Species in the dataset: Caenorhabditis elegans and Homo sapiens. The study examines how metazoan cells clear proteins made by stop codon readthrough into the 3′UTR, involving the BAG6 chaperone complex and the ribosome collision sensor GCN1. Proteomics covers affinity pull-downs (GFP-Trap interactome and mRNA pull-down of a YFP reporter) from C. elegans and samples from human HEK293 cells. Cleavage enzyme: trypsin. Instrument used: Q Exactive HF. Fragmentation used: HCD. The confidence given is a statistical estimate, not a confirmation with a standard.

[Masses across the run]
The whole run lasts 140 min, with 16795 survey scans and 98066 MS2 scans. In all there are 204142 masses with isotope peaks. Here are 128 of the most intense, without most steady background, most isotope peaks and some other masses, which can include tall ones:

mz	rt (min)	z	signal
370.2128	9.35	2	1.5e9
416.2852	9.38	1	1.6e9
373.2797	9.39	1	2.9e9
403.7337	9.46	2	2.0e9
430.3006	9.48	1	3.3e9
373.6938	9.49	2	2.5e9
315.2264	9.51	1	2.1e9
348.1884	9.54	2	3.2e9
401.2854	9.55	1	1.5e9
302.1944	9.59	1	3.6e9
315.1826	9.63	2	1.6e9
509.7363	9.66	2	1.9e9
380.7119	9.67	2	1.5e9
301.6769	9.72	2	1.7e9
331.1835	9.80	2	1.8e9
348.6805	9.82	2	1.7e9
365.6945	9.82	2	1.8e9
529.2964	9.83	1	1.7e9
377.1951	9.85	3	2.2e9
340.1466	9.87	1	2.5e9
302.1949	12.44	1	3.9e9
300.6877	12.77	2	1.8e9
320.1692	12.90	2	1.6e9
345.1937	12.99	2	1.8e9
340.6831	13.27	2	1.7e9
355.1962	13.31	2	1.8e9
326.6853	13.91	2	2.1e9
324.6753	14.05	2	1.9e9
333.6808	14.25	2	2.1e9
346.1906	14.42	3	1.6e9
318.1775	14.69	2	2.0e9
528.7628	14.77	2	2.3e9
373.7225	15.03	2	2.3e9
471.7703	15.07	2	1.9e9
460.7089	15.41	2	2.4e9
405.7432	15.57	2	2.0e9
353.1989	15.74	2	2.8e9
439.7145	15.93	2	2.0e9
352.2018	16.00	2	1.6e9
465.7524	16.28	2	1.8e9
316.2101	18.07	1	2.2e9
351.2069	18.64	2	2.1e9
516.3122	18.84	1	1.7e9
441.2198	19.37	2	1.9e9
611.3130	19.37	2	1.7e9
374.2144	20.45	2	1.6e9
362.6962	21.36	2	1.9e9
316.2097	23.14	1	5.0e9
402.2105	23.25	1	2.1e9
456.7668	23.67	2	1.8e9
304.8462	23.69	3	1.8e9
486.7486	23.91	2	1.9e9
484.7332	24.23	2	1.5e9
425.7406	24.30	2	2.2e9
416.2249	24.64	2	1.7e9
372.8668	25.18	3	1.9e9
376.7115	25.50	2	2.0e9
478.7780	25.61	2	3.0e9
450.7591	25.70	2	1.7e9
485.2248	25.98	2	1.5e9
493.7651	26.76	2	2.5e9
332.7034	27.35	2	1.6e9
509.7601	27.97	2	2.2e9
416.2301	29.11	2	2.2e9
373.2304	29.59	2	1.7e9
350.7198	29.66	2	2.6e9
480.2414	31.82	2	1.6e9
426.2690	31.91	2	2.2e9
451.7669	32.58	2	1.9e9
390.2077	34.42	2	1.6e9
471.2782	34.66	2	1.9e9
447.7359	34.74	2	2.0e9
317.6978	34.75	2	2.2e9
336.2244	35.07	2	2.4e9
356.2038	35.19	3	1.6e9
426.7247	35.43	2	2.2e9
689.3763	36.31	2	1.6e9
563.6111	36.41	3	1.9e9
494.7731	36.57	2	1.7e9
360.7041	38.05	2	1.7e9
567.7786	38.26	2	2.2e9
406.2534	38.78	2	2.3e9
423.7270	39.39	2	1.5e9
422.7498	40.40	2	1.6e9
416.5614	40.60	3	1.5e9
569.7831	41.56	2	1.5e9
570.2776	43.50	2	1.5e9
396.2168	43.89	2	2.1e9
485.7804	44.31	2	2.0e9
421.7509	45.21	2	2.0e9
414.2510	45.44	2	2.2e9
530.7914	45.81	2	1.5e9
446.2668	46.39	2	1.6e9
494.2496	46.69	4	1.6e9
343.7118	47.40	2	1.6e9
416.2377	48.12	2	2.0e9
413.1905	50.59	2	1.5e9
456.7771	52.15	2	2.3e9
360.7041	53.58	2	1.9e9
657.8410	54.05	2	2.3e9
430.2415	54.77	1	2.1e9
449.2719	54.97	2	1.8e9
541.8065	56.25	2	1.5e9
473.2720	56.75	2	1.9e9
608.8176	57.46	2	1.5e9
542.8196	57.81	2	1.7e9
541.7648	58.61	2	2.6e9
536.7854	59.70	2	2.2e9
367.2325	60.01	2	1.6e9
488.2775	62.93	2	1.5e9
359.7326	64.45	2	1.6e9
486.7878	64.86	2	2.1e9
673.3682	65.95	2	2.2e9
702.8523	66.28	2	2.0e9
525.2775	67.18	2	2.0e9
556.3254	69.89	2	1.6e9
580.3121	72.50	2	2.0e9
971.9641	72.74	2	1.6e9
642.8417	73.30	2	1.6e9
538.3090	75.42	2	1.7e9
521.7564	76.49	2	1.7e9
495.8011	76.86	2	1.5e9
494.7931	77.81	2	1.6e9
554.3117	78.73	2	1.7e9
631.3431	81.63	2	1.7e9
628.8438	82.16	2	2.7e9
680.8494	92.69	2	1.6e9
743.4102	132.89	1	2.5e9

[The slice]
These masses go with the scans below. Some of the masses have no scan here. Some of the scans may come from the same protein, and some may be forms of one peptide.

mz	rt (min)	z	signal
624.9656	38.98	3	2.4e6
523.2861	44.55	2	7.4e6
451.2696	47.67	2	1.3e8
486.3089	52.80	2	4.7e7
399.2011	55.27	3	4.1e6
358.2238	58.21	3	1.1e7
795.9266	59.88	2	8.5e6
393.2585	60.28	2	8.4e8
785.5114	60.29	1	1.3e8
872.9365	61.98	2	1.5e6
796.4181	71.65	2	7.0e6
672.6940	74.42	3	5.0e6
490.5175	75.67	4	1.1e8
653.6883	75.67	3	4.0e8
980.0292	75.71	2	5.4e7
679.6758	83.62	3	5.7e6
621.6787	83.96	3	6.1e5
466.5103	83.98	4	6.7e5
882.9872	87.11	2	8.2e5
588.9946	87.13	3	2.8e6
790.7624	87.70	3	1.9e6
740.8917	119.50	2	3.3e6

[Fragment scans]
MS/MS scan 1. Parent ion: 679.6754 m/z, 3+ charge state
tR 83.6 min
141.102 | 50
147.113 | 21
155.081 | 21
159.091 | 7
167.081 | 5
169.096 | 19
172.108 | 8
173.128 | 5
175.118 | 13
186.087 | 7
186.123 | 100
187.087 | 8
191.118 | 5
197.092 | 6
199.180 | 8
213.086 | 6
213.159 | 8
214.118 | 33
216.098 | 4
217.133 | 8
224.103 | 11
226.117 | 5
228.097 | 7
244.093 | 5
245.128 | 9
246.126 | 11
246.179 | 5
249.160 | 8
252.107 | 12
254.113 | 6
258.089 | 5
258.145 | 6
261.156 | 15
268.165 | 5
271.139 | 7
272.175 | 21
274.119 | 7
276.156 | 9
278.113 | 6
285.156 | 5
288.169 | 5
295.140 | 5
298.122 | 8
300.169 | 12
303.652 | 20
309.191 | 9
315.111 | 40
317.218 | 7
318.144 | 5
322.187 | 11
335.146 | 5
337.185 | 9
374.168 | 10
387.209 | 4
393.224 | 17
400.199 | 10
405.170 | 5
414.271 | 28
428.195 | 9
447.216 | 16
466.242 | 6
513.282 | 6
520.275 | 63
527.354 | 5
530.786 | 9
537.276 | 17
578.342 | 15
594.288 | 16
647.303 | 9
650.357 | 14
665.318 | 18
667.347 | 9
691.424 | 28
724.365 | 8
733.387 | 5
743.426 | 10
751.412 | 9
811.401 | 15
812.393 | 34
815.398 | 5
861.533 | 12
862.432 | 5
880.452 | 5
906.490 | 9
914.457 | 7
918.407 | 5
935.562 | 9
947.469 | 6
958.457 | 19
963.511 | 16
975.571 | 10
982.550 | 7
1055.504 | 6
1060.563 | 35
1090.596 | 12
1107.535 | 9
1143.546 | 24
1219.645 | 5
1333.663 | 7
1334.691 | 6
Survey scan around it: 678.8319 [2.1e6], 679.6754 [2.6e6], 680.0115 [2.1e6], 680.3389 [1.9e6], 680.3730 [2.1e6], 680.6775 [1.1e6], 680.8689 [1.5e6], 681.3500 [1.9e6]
First choice: GPC(cam)IIYNEDNGIIK(cam)AFR
Estimated probability: 90%
From: Large ribosomal subunit protein uL4 (RPL4, P36578, Homo sapiens)
Annotated peaks:
155.081 b(2)
175.118 y(1)
315.111 b(3)
322.187 y(2)
393.224 y(3)
400.199 a(4)
428.195 b(4)
578.342 y(4)
667.347 y(11)++
691.424 y(5)
861.533 y(7)
975.571 y(8)
1090.596 y(9)
1219.645 y(10)

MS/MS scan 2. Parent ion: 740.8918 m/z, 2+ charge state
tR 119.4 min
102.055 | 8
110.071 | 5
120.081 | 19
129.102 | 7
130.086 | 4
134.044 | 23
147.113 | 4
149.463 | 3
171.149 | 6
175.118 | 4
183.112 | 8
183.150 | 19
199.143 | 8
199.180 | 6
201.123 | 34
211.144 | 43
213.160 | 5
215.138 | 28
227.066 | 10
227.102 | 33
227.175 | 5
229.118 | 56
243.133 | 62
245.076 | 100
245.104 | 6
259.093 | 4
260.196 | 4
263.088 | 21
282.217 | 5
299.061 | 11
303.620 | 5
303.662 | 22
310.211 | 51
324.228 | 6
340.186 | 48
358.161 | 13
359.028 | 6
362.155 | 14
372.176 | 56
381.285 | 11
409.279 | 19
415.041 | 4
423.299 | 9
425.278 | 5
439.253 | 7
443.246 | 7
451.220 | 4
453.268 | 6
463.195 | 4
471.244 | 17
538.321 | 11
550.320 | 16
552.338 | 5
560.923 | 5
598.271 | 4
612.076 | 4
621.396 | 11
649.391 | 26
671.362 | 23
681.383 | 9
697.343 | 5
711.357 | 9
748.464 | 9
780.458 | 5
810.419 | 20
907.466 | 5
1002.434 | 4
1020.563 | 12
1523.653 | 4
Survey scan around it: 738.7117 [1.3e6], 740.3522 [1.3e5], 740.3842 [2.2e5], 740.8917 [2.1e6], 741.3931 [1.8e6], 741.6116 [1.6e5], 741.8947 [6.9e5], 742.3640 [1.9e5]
First choice: IEEVPELPLVVED
Estimated probability: 99%
From: Large ribosomal subunit protein uL4 (RPL4, P36578, Homo sapiens)
Annotated peaks:
102.055 imm. E
134.044 y(1)
215.138 a(2)
243.133 b(2)
245.076 y(2)-H2O
263.088 y(2)
310.211 int PLV
324.228 int LPL
340.186 int PEL
358.161 int EEV
362.155 y(3)
372.176 b(3)
409.279 int PLVV
439.253 int VPEL
443.246 a(4)
453.268 int ELPL
471.244 b(4)
538.321 int PLVVE
550.320 int PELPL
649.391 int PELPLV
671.362 y(6)
697.343 b(6)
810.419 b(7)
907.466 b(8)
1020.563 b(9)

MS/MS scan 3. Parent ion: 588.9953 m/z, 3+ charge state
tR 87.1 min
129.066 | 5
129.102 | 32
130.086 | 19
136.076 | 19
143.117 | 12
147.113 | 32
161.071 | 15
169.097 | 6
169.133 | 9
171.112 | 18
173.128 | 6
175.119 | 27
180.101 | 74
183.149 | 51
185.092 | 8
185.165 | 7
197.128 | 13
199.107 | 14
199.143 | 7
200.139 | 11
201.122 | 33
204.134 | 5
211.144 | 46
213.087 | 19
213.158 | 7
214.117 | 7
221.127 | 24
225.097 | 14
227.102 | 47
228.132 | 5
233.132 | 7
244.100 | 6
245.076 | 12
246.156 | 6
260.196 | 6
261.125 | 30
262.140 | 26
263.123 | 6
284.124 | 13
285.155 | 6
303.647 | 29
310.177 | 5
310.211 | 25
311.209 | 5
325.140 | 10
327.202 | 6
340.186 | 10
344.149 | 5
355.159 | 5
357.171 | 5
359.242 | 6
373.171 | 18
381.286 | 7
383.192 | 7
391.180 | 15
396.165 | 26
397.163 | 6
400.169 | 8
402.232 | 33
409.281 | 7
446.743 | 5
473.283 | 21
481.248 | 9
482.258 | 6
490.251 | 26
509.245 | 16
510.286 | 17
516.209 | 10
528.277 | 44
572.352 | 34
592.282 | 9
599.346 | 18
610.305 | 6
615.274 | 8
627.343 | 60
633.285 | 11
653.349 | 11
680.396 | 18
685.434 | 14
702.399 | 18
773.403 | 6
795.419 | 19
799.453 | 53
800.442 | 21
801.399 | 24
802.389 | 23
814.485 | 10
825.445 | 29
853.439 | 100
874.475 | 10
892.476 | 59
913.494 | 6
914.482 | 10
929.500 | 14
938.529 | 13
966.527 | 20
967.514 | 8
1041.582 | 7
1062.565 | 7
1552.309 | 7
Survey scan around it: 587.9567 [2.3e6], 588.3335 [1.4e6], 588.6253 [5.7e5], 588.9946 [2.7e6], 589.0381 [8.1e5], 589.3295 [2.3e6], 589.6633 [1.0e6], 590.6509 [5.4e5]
First choice: RIEEVPELPLVVEDK
Estimated probability: 99%
From: Large ribosomal subunit protein uL4 (RPL4, P36578, Homo sapiens)
Annotated peaks:
129.102 y(1)-H2O
130.086 y(1)-NH3
147.113 y(1)
262.140 y(2)
310.211 int PLV
340.186 int PEL
373.171 y(3)-H2O
391.180 y(3)
409.281 int PLVV
490.251 y(4)
528.277 b(4)
599.346 a(5)
627.343 b(5)
653.349 int PLVVED
702.399 y(6)
799.453 y(7)
825.445 a(7)
853.439 b(7)
938.529 a(8)
966.527 b(8)
1041.582 y(9)

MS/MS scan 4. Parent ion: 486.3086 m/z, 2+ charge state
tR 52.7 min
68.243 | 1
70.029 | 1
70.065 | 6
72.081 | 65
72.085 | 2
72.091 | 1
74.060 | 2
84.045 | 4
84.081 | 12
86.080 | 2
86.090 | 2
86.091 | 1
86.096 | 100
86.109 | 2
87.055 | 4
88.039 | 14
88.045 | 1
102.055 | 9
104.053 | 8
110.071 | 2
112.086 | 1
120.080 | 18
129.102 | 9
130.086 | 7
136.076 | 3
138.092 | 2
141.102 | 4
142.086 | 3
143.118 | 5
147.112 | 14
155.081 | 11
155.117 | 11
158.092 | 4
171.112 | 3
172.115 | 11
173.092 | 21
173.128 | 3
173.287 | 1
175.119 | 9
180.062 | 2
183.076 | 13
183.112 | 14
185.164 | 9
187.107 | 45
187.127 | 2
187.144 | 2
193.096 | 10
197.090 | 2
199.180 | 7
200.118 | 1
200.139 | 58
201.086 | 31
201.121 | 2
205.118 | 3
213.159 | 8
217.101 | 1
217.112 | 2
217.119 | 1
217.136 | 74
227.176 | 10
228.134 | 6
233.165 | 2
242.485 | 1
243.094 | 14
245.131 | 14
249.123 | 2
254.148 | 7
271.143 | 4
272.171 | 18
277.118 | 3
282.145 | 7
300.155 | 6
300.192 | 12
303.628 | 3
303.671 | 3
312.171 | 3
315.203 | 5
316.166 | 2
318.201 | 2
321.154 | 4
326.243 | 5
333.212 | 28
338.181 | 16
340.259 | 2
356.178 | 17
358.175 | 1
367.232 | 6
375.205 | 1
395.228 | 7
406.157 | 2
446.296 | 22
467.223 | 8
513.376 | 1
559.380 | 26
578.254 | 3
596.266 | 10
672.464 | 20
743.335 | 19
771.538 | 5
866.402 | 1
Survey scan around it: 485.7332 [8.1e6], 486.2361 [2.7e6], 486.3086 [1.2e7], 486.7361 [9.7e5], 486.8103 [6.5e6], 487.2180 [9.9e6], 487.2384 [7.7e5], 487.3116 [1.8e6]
First choice: EAVLLLK(cm)K
Estimated probability: 75%
Not ruled out: something unlisted (prob. 25%)
From: Large ribosomal subunit protein uL4 (RPL4, P36578, Homo sapiens), if the peptide is right
Annotated peaks:
72.081 imm. V
84.045 imm. E-H2O
84.081 imm. K-NH3
86.096 imm. L/I
102.055 a(1)
129.102 y(1)-H2O
130.086 y(1)-NH3
147.112 y(1)
173.092 a(2)
183.076 b(2)-H2O
201.086 b(2)
282.145 b(3)-H2O
300.155 b(3)
315.203 y(2)-H2O
326.243 int VLL
333.212 y(2)
340.259 int LLL
395.228 b(4)-H2O
446.296 y(3)
559.380 y(4)
672.464 y(5)
771.538 y(6)

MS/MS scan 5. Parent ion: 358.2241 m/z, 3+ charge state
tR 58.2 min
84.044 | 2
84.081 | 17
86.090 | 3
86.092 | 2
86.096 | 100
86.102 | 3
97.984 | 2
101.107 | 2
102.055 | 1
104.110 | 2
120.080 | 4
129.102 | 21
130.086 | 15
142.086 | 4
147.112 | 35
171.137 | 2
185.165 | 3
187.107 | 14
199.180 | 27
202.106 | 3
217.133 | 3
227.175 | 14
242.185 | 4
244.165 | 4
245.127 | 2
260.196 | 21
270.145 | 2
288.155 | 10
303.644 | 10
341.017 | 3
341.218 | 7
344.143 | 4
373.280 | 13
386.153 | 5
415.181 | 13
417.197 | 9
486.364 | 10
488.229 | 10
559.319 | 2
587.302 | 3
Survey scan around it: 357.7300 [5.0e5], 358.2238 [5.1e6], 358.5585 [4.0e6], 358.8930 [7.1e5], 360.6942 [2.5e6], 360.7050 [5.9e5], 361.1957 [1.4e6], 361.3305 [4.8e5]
First choice: TK(cm)EAVLLLK
Estimated probability: 75%
Not ruled out: something unlisted (prob. 25%)
From: Large ribosomal subunit protein uL4 (RPL4, P36578, Homo sapiens), if the peptide is right
Annotated peaks:
84.044 imm. E-H2O
84.081 imm. K-NH3
86.096 imm. L/I
101.107 imm. K
102.055 imm. E
129.102 y(1)-H2O
130.086 y(1)-NH3
147.112 y(1)
199.180 int LL-CO
227.175 int LL
242.185 y(2)-H2O
260.196 y(2)
270.145 b(2)-H2O
288.155 b(2)
373.280 y(3)
417.197 b(3)
486.364 y(4)
488.229 b(4)
587.302 b(5)

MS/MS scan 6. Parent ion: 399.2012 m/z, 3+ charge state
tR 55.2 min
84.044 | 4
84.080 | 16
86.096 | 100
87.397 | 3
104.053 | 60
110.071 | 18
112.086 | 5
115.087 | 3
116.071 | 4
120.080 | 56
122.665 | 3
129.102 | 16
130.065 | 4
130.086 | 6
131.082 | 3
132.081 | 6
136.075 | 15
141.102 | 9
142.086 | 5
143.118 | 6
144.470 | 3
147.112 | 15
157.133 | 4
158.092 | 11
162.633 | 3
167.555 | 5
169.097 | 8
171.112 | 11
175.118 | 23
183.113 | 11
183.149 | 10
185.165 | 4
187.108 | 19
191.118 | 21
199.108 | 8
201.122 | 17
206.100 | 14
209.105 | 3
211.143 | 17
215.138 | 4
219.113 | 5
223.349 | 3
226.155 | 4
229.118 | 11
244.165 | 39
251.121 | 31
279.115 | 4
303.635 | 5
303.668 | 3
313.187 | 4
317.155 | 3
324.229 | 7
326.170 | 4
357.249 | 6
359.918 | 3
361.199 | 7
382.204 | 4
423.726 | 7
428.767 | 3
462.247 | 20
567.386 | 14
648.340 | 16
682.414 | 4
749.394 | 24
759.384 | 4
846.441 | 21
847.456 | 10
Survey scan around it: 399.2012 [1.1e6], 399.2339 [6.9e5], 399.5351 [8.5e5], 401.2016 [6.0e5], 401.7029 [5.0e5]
First choice: MFAPTK(cm)TWR
Estimated probability: 75%
Not ruled out: something unlisted (prob. 25%)
From: Large ribosomal subunit protein uL4 (RPL4, P36578, Homo sapiens), if the peptide is right
Annotated peaks:
104.053 imm. M
112.086 imm. R-NH3
120.080 imm. F
158.092 y(1)-NH3
175.118 y(1)
251.121 a(2)
279.115 b(2)
361.199 y(2)
423.726 y(6)++
462.247 y(3)
648.340 y(4)
749.394 y(5)
846.441 y(6)

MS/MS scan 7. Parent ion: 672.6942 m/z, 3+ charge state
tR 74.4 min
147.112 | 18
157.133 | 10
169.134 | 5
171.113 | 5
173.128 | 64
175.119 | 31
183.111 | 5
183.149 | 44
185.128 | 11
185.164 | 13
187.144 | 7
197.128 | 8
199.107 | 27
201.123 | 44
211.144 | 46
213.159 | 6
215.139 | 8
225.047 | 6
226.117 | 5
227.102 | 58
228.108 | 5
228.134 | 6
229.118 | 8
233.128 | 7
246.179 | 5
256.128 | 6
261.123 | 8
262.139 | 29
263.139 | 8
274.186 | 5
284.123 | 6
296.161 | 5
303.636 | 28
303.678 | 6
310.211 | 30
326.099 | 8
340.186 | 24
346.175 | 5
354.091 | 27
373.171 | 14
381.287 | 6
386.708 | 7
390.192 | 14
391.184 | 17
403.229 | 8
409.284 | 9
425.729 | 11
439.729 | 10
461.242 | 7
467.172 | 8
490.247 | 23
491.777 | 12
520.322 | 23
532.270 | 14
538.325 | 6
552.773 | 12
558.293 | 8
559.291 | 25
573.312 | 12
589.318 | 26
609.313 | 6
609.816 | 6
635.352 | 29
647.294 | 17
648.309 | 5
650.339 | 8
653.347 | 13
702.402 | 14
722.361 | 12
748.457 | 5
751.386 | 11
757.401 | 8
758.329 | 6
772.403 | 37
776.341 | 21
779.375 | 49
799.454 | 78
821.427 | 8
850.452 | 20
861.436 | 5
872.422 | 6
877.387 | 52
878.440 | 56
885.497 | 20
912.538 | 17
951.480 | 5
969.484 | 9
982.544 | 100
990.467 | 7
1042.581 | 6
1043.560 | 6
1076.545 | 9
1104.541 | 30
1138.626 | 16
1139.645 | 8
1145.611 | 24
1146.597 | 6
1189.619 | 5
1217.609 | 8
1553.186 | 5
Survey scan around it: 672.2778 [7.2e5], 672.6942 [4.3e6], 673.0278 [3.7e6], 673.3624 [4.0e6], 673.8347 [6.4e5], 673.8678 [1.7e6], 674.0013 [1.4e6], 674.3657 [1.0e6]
Compared with scan 3, the neutral mass is about 251.10 Da heavier. Recurring here: that scan's y(1), y(2), y(3), y(4), y(6) and y(7). Moved by the same mass: that scan's b(4) to 779.375 (b(6) here), b(5) to 878.440 (b(7) here), b(7) to 1104.541 (b(9) here), b(8) to 1217.609 (b(10) here).
First choice: GH(cam)RIEEVPELPLVVEDK
Estimated probability: 60%
Not ruled out: GHRIE(cam)EVPELPLVVEDK (prob. 10%); something unlisted (prob. 30%)
The peaks do not settle the modification site.
From: Large ribosomal subunit protein uL4 (RPL4, P36578, Homo sapiens), if the peptide is right
Annotated peaks (first sequence):
147.112 y(1)
262.139 y(2)
310.211 int PLV
340.186 int PEL
373.171 y(3)-H2O
390.192 b(6)++
391.184 y(3)
439.729 b(7)++
490.247 y(4)
538.325 int PLVVE
552.773 b(9)++
589.318 y(5)
609.313 b(10)++
609.816 b(10)++ M+1
650.339 b(5)
653.347 int PLVVED
702.402 y(6)
751.386 a(6)
779.375 b(6)
799.454 y(7)
850.452 a(7)
878.440 b(7)
912.538 y(8)
1076.545 a(9)
1104.541 b(9)
1138.626 y(10)
1217.609 b(10)

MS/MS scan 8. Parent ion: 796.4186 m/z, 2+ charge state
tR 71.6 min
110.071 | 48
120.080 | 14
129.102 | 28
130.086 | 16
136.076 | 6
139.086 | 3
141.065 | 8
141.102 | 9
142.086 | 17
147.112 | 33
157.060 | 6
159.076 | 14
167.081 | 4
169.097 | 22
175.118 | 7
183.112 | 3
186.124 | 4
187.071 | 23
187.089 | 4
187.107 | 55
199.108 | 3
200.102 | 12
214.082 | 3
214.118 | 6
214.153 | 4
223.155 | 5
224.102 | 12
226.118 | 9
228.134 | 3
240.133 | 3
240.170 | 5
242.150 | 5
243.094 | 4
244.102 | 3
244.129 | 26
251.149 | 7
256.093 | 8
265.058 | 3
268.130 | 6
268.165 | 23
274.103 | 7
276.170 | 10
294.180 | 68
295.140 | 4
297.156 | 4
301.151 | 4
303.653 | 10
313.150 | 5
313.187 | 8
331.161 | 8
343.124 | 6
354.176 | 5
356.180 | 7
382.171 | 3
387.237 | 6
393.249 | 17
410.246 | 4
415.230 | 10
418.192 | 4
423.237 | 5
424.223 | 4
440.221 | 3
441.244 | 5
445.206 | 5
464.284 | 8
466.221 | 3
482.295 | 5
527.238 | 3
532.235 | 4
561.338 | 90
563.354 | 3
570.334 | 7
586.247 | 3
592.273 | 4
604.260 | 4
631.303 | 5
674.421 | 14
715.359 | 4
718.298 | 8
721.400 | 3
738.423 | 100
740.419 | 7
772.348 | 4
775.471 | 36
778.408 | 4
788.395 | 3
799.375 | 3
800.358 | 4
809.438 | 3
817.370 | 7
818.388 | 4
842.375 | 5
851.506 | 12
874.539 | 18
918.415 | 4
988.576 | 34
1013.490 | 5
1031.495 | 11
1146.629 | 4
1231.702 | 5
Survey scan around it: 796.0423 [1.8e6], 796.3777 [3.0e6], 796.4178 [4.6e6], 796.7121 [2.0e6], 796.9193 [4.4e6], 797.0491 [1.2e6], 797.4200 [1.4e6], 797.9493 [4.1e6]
First choice: GESSGK(cm)NVTLPAVFK
Estimated probability: 75%
Not ruled out: something unlisted (prob. 25%)
From: Large ribosomal subunit protein uL4 (RPL4, P36578, Homo sapiens), if the peptide is right
Annotated peaks:
120.080 imm. F
129.102 y(1)-H2O
130.086 y(1)-NH3
141.102 int PA-CO
147.112 y(1)
159.076 a(2)
169.097 int PA
186.124 int NV-CO
187.071 b(2)
214.118 int NV
244.129 int GK(cm)
256.093 b(3)-H2O
268.165 int PAV
274.103 b(3)
276.170 y(2)-H2O
294.180 y(2)
301.151 int K(cm)N
313.150 int SGK(cm)-H2O
331.161 int SGK(cm)
343.124 b(4)-H2O
393.249 y(3)
415.230 int PAVF
418.192 int SSGK(cm)
445.206 int SGK(cm)N
464.284 y(4)
561.338 y(5)
586.247 b(6)-H2O
604.260 b(6)
674.421 y(6)
718.298 b(7)
775.471 y(7)
817.370 b(8)
874.539 y(8)
918.415 b(9)
988.576 y(9)
1013.490 b(10)-H2O
1031.495 b(10)
1231.702 y(11)

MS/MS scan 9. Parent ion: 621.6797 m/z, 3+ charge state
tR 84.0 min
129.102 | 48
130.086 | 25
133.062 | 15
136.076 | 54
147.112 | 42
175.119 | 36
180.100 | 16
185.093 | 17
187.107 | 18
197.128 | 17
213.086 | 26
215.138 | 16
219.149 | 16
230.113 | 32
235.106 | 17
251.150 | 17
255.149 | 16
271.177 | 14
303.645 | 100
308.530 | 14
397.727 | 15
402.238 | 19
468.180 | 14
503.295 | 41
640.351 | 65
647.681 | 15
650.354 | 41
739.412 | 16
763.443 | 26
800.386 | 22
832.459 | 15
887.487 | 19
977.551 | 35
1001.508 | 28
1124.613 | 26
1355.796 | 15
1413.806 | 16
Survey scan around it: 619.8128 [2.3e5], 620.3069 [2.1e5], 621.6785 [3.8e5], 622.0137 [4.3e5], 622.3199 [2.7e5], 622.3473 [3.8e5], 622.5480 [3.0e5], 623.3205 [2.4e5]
First choice: APIRPDIVN(deam)FVHTNLR
Estimated probability: 99%
From: Large ribosomal subunit protein uL4 (RPL4, P36578, Homo sapiens)
Annotated peaks:
175.119 y(1)
271.177 y(2)-NH3
402.238 y(3)
503.295 y(4)
640.351 y(5)
650.354 b(6)
739.412 y(6)
763.443 b(7)
887.487 y(15)-H2O++
977.551 b(9)
1001.508 y(8)
1124.613 b(10)

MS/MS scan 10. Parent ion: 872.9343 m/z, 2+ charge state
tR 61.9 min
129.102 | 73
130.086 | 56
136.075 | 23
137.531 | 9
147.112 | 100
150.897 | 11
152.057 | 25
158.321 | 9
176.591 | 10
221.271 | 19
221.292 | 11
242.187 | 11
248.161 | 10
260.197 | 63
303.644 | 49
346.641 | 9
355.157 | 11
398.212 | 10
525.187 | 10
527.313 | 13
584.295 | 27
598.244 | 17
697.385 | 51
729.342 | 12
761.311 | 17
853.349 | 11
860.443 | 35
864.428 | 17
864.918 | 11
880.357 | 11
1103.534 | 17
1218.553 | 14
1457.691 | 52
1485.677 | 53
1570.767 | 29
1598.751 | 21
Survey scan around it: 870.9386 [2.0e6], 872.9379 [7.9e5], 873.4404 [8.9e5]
First choice: RGPC(cam)IIYNEDN(-nh3)GIIK
Estimated probability: 70%
Not ruled out: something unlisted (prob. 30%)
From: Large ribosomal subunit protein uL4 (RPL4, P36578, Homo sapiens), if the peptide is right
Annotated peaks:
129.102 y(1)-H2O
130.086 y(1)-NH3
136.075 imm. Y
147.112 y(1)
242.187 y(2)-H2O
260.197 y(2)
527.313 y(5)
584.295 b(5)
697.385 b(6)
860.443 b(7)
864.428 prec-NH3++
1103.534 b(9)
1218.553 b(10)
1485.677 b(13)
1570.767 y(14)-H2O
1598.751 b(14)

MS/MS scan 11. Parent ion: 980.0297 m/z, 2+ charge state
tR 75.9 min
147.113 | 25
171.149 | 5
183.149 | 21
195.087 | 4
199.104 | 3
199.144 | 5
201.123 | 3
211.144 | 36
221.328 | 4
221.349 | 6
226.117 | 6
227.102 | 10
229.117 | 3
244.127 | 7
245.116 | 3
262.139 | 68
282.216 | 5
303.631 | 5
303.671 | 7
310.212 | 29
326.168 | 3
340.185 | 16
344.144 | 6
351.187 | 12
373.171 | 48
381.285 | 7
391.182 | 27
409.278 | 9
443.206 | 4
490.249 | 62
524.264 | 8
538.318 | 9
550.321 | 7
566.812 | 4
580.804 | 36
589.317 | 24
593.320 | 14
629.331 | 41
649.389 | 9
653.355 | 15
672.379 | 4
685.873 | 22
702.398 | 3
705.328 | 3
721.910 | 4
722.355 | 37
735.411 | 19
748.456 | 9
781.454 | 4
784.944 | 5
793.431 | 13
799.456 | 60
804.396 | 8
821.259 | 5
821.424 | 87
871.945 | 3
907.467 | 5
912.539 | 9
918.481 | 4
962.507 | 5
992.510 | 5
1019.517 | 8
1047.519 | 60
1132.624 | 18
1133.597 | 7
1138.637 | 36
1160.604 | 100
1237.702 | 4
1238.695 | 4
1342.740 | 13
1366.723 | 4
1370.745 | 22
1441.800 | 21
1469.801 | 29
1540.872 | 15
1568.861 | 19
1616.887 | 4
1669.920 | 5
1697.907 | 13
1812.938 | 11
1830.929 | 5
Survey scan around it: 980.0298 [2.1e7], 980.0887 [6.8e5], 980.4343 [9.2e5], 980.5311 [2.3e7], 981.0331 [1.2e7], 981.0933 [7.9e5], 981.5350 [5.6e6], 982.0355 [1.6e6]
Against scan 3, this peptide measures about 194.08 Da heavier. The peaks in common include that scan's y(1), y(2), y(3), y(4), y(6) and y(7). Moved by the same mass: scan 3's b(4) to 722.355 (b(6) here), b(5) to 821.424 (b(7) here), b(7) to 1047.519 (b(9) here), b(8) to 1160.604 (b(10) here).
First choice: GHRIEEVPELPLVVEDK
Estimated probability: 99%
From: Large ribosomal subunit protein uL4 (RPL4, P36578, Homo sapiens)
Annotated peaks:
147.113 y(1)
171.149 int VV-CO
183.149 int LP-CO
195.087 b(2)
199.144 int VV
201.123 int EV-CO
211.144 int LP
227.102 int PE
229.117 int EV
244.127 y(2)-H2O
245.116 y(2)-NH3
262.139 y(2)
310.212 int PLV
326.168 int EVP
340.185 int PEL
344.144 int VED
351.187 b(3)
373.171 y(3)-H2O
391.182 y(3)
409.278 int PLVV
490.249 y(4)
524.264 b(9)++
538.318 int PLVVE
550.321 int PELPL
580.804 b(10)++
589.317 y(5)
593.320 b(5)
629.331 b(11)++
649.389 int PELPLV
685.873 b(12)++
702.398 y(6)
705.328 b(6)-NH3
722.355 b(6)
735.411 b(13)++
784.944 b(14)++
793.431 a(7)
799.456 y(7)
804.396 b(7)-NH3
821.424 b(7)
912.539 y(8)
918.481 b(8)
1047.519 b(9)
1138.637 y(10)
1160.604 b(10)
1237.702 y(11)
1238.695 y(11) M+1
1342.740 a(12)
1370.745 b(12)
1469.801 b(13)
1540.872 a(14)
1568.861 b(14)
1669.920 a(15)
1697.907 b(15)
1812.938 b(16)

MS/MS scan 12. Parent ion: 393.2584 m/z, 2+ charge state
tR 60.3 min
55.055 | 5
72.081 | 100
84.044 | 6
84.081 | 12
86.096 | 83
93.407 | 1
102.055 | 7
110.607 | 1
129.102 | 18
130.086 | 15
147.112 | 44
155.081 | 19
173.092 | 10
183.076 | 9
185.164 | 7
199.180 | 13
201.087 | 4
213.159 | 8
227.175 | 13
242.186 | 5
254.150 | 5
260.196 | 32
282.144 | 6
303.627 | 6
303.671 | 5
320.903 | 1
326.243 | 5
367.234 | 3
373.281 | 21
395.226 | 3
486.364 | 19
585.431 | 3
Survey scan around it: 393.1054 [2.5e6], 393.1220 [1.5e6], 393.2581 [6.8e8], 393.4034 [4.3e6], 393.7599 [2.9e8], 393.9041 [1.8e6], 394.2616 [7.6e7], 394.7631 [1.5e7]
First choice: EAVLLLK
Estimated probability: 99%
From: Large ribosomal subunit protein uL4 (RPL4, P36578, Homo sapiens)
Annotated peaks:
72.081 imm. V
84.044 imm. E-H2O
84.081 imm. K-NH3
86.096 imm. L/I
102.055 a(1)
129.102 y(1)-H2O
130.086 y(1)-NH3
147.112 y(1)
173.092 a(2)
183.076 b(2)-H2O
185.164 int VL-CO
199.180 int LL-CO
201.087 b(2)
213.159 int VL
227.175 int LL
242.186 y(2)-H2O
260.196 y(2)
282.144 b(3)-H2O
326.243 int VLL
373.281 y(3)
395.226 b(4)-H2O
486.364 y(4)
585.431 y(5)

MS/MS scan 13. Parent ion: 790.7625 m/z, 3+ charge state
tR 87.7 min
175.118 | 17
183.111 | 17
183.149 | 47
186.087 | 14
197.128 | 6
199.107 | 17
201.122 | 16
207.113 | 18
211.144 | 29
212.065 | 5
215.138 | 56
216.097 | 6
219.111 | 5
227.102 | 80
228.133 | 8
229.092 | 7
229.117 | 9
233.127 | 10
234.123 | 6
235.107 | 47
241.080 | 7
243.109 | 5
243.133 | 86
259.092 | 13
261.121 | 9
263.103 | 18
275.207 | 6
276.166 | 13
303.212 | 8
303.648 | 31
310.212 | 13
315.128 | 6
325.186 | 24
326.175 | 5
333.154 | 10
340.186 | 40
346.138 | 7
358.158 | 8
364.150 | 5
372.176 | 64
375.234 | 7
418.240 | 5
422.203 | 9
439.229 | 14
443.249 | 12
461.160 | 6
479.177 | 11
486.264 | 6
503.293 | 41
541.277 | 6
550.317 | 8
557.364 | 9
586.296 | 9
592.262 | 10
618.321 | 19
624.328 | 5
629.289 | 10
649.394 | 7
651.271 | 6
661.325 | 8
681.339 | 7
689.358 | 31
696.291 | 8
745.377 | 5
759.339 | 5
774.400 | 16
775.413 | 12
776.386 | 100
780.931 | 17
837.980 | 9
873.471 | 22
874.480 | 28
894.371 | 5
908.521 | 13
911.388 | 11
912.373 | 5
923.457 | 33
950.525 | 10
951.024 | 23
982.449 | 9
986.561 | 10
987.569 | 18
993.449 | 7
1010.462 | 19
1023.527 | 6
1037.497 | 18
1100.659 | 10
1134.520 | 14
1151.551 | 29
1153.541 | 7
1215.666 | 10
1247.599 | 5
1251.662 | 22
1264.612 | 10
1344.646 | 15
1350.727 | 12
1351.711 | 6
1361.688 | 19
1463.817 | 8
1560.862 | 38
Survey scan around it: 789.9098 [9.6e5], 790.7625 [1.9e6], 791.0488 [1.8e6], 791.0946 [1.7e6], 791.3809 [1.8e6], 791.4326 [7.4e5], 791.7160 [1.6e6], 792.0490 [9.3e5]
Against scan 2, this peptide measures about 889.50 Da heavier. The peaks in common include scan 2's b(2) and b(3). Shifted by that mass: that scan's y(3) to 1251.662 (y(10) here), y(6) to 1560.862 (y(13) here).
First choice: IEEVPELPLVVEDK(cam)VEGYKK
Estimated probability: 70%
Not ruled out: something unlisted (prob. 30%)
From: Large ribosomal subunit protein uL4 (RPL4, P36578, Homo sapiens), if the peptide is right
Annotated peaks:
215.138 a(2)
243.133 b(2)
275.207 y(2)
310.212 int PLV
340.186 int PEL
358.158 int EEV
372.176 b(3)
624.328 y(5)
649.394 int PELPLV
780.931 y(13)++
908.521 y(7)
950.525 y(16)++
1251.662 y(10)
1350.727 y(11)
1463.817 y(12)
1560.862 y(13)

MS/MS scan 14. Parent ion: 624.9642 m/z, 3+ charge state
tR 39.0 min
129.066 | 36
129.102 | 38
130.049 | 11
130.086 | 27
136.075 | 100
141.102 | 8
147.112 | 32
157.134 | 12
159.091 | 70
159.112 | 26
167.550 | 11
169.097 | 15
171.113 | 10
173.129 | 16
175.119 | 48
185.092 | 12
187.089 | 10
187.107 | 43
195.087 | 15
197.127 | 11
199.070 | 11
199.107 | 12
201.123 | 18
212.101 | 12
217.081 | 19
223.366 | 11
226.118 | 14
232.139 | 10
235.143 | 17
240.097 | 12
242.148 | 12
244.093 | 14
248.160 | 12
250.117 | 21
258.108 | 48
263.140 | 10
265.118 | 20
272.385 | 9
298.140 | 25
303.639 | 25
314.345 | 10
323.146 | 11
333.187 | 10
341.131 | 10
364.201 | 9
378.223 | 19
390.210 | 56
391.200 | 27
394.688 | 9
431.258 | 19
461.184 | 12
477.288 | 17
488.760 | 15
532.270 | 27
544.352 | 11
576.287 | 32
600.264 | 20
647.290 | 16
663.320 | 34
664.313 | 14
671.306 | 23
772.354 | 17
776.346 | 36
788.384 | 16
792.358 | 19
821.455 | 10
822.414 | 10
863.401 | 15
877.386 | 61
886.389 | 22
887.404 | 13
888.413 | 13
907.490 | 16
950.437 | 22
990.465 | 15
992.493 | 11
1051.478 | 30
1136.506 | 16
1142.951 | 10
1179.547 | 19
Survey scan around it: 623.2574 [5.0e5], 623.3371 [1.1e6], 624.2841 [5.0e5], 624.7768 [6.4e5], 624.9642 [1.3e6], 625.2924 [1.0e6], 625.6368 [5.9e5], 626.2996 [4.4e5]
First choice: VSELAGHQTSAESWGTGR
Estimated probability: 99%
From: Large ribosomal subunit protein uL4 (RPL4, P36578, Homo sapiens)
Annotated peaks:
159.091 imm. W
159.112 a(2)
169.097 b(2)-H2O
175.119 y(1)
187.107 b(2)
232.139 y(2)
242.148 int LAG
298.140 b(3)-H2O
323.146 int GHQ
333.187 y(3)
390.210 y(4)
532.270 b(11)-H2O++
576.287 y(5)
663.320 y(6)
792.358 y(7)
822.414 b(8)
863.401 y(8)
887.404 y(17)++
950.437 y(9)
992.493 b(10)-H2O
1051.478 y(10)
1179.547 y(11)

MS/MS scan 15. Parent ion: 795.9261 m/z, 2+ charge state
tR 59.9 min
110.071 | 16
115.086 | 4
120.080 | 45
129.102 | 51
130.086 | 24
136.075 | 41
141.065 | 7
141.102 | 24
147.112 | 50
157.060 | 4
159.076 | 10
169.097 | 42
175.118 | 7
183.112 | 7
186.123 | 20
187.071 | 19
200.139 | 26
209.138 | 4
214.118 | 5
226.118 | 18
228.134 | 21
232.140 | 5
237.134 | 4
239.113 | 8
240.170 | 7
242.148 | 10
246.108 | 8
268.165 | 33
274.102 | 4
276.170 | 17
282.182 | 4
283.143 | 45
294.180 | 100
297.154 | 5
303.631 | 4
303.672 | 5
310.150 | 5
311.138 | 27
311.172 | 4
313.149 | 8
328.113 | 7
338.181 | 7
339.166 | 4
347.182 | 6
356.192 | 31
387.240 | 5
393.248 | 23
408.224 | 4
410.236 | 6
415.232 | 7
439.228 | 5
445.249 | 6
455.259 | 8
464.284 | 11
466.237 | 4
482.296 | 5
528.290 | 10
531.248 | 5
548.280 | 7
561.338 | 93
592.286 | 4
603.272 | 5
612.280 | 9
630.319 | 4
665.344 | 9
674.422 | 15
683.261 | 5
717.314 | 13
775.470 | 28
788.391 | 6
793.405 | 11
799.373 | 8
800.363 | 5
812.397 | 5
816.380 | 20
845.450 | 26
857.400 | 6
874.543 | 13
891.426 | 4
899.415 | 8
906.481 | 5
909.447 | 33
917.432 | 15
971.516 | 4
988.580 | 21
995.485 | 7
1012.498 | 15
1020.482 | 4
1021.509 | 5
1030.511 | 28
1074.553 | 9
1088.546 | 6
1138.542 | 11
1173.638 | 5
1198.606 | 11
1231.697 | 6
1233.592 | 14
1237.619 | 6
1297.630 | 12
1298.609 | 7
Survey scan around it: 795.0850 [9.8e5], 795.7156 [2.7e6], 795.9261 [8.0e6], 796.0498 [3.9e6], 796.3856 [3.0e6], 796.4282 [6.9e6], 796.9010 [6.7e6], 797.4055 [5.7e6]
First choice: GESSGK(cam)NVTLPAVFK
Estimated probability: 70%
Not ruled out: something unlisted (prob. 30%)
From: Large ribosomal subunit protein uL4 (RPL4, P36578, Homo sapiens), if the peptide is right
Annotated peaks:
120.080 imm. F
129.102 y(1)-H2O
130.086 y(1)-NH3
141.102 int PA-CO
147.112 y(1)
159.076 a(2)
169.097 int PA
186.123 int NV-CO
187.071 b(2)
214.118 int NV
246.108 a(3)
268.165 int PAV
274.102 b(3)
276.170 y(2)-H2O
282.182 int LPA
294.180 y(2)
393.248 y(3)
415.232 int PAVF
464.284 y(4)
561.338 y(5)
603.272 b(6)
674.422 y(6)
717.314 b(7)
775.470 y(7)
788.391 a(8)
816.380 b(8)
874.543 y(8)
899.415 b(9)-H2O
917.432 b(9)
988.580 y(9)
1012.498 b(10)-H2O
1030.511 b(10)
1198.606 b(12)

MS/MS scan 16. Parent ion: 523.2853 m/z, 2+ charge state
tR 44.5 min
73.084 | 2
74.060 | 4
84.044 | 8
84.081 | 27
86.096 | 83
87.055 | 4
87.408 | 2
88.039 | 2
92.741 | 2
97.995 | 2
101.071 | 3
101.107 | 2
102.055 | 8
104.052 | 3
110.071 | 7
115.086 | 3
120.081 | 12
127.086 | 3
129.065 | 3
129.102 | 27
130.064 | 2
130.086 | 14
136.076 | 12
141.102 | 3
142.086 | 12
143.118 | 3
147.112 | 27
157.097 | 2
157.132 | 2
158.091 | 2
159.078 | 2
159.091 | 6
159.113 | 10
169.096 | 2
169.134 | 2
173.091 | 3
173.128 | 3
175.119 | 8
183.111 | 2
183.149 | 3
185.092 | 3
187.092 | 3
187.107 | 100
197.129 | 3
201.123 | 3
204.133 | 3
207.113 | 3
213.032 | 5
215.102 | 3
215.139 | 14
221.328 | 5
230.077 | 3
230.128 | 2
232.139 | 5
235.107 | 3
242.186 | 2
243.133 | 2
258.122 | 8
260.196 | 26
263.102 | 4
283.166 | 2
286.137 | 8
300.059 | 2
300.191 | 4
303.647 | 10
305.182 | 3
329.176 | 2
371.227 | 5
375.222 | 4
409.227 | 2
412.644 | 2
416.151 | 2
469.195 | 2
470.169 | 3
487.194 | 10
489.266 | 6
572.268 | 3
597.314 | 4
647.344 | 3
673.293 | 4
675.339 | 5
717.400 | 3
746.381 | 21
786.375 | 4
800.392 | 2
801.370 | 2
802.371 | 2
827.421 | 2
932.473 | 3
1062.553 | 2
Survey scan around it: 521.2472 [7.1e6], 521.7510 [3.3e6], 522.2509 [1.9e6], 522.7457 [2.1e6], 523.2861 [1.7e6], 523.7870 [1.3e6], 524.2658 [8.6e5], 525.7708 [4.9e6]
First choice: LK(cm)AWNDIK
Estimated probability: 75%
Not ruled out: something unlisted (prob. 25%)
From: Large ribosomal subunit protein uL4 (RPL4, P36578, Homo sapiens), if the peptide is right
Annotated peaks:
84.081 imm. K-NH3
86.096 imm. L/I
87.055 imm. N
88.039 imm. D
101.107 imm. K
129.102 y(1)-H2O
130.086 y(1)-NH3
147.112 y(1)
159.091 imm. W
242.186 y(2)-H2O
260.196 y(2)
283.166 b(2)-NH3
300.191 b(2)
371.227 b(3)
375.222 y(3)
487.194 int AWND
489.266 y(4)
675.339 y(5)
746.381 y(6)
786.375 b(6)
932.473 y(7)

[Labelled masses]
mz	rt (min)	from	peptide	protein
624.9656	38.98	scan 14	VSELAGHQTSAESWGTGR	RPL4
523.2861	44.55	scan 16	LK(cm)AWNDIK (uncertain)	RPL4, if the peptide is right
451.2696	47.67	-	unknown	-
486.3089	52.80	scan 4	EAVLLLK(cm)K (uncertain)	RPL4, if the peptide is right
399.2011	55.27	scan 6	MFAPTK(cm)TWR (uncertain)	RPL4, if the peptide is right
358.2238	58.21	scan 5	TK(cm)EAVLLLK (uncertain)	RPL4, if the peptide is right
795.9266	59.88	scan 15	GESSGK(cam)NVTLPAVFK (uncertain)	RPL4, if the peptide is right
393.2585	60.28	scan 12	EAVLLLK	RPL4
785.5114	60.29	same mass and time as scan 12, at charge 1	EAVLLLK	RPL4
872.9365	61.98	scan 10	RGPC(cam)IIYNEDN(-nh3)GIIK (uncertain)	RPL4, if the peptide is right
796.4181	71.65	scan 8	GESSGK(cm)NVTLPAVFK (uncertain)	RPL4, if the peptide is right
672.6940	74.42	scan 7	GH(cam)RIEEVPELPLVVEDK (uncertain)	RPL4, if the peptide is right
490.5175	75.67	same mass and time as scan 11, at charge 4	GHRIEEVPELPLVVEDK	RPL4
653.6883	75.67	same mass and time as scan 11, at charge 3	GHRIEEVPELPLVVEDK	RPL4
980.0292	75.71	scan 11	GHRIEEVPELPLVVEDK	RPL4
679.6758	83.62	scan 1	GPC(cam)IIYNEDNGIIK(cam)AFR	RPL4
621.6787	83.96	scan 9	APIRPDIVN(deam)FVHTNLR	RPL4
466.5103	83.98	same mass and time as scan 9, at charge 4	APIRPDIVN(deam)FVHTNLR	RPL4
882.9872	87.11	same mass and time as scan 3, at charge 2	RIEEVPELPLVVEDK	RPL4
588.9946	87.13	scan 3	RIEEVPELPLVVEDK	RPL4
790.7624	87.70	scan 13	IEEVPELPLVVEDK(cam)VEGYKK (uncertain)	RPL4, if the peptide is right
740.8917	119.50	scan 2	IEEVPELPLVVED	RPL4

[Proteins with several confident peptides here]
- Scans 1, 2, 3, 9, 11, 12 and 14: 7 peptides of Large ribosomal subunit protein uL4 (RPL4, P36578, Homo sapiens). These scans cover residues 30-45, 54-71, 141-157, 166-172 and 206-222 of its 427 residues. Scans 4, 5, 6, 7, 8, 10, 13, 15 and 16 may belong here too.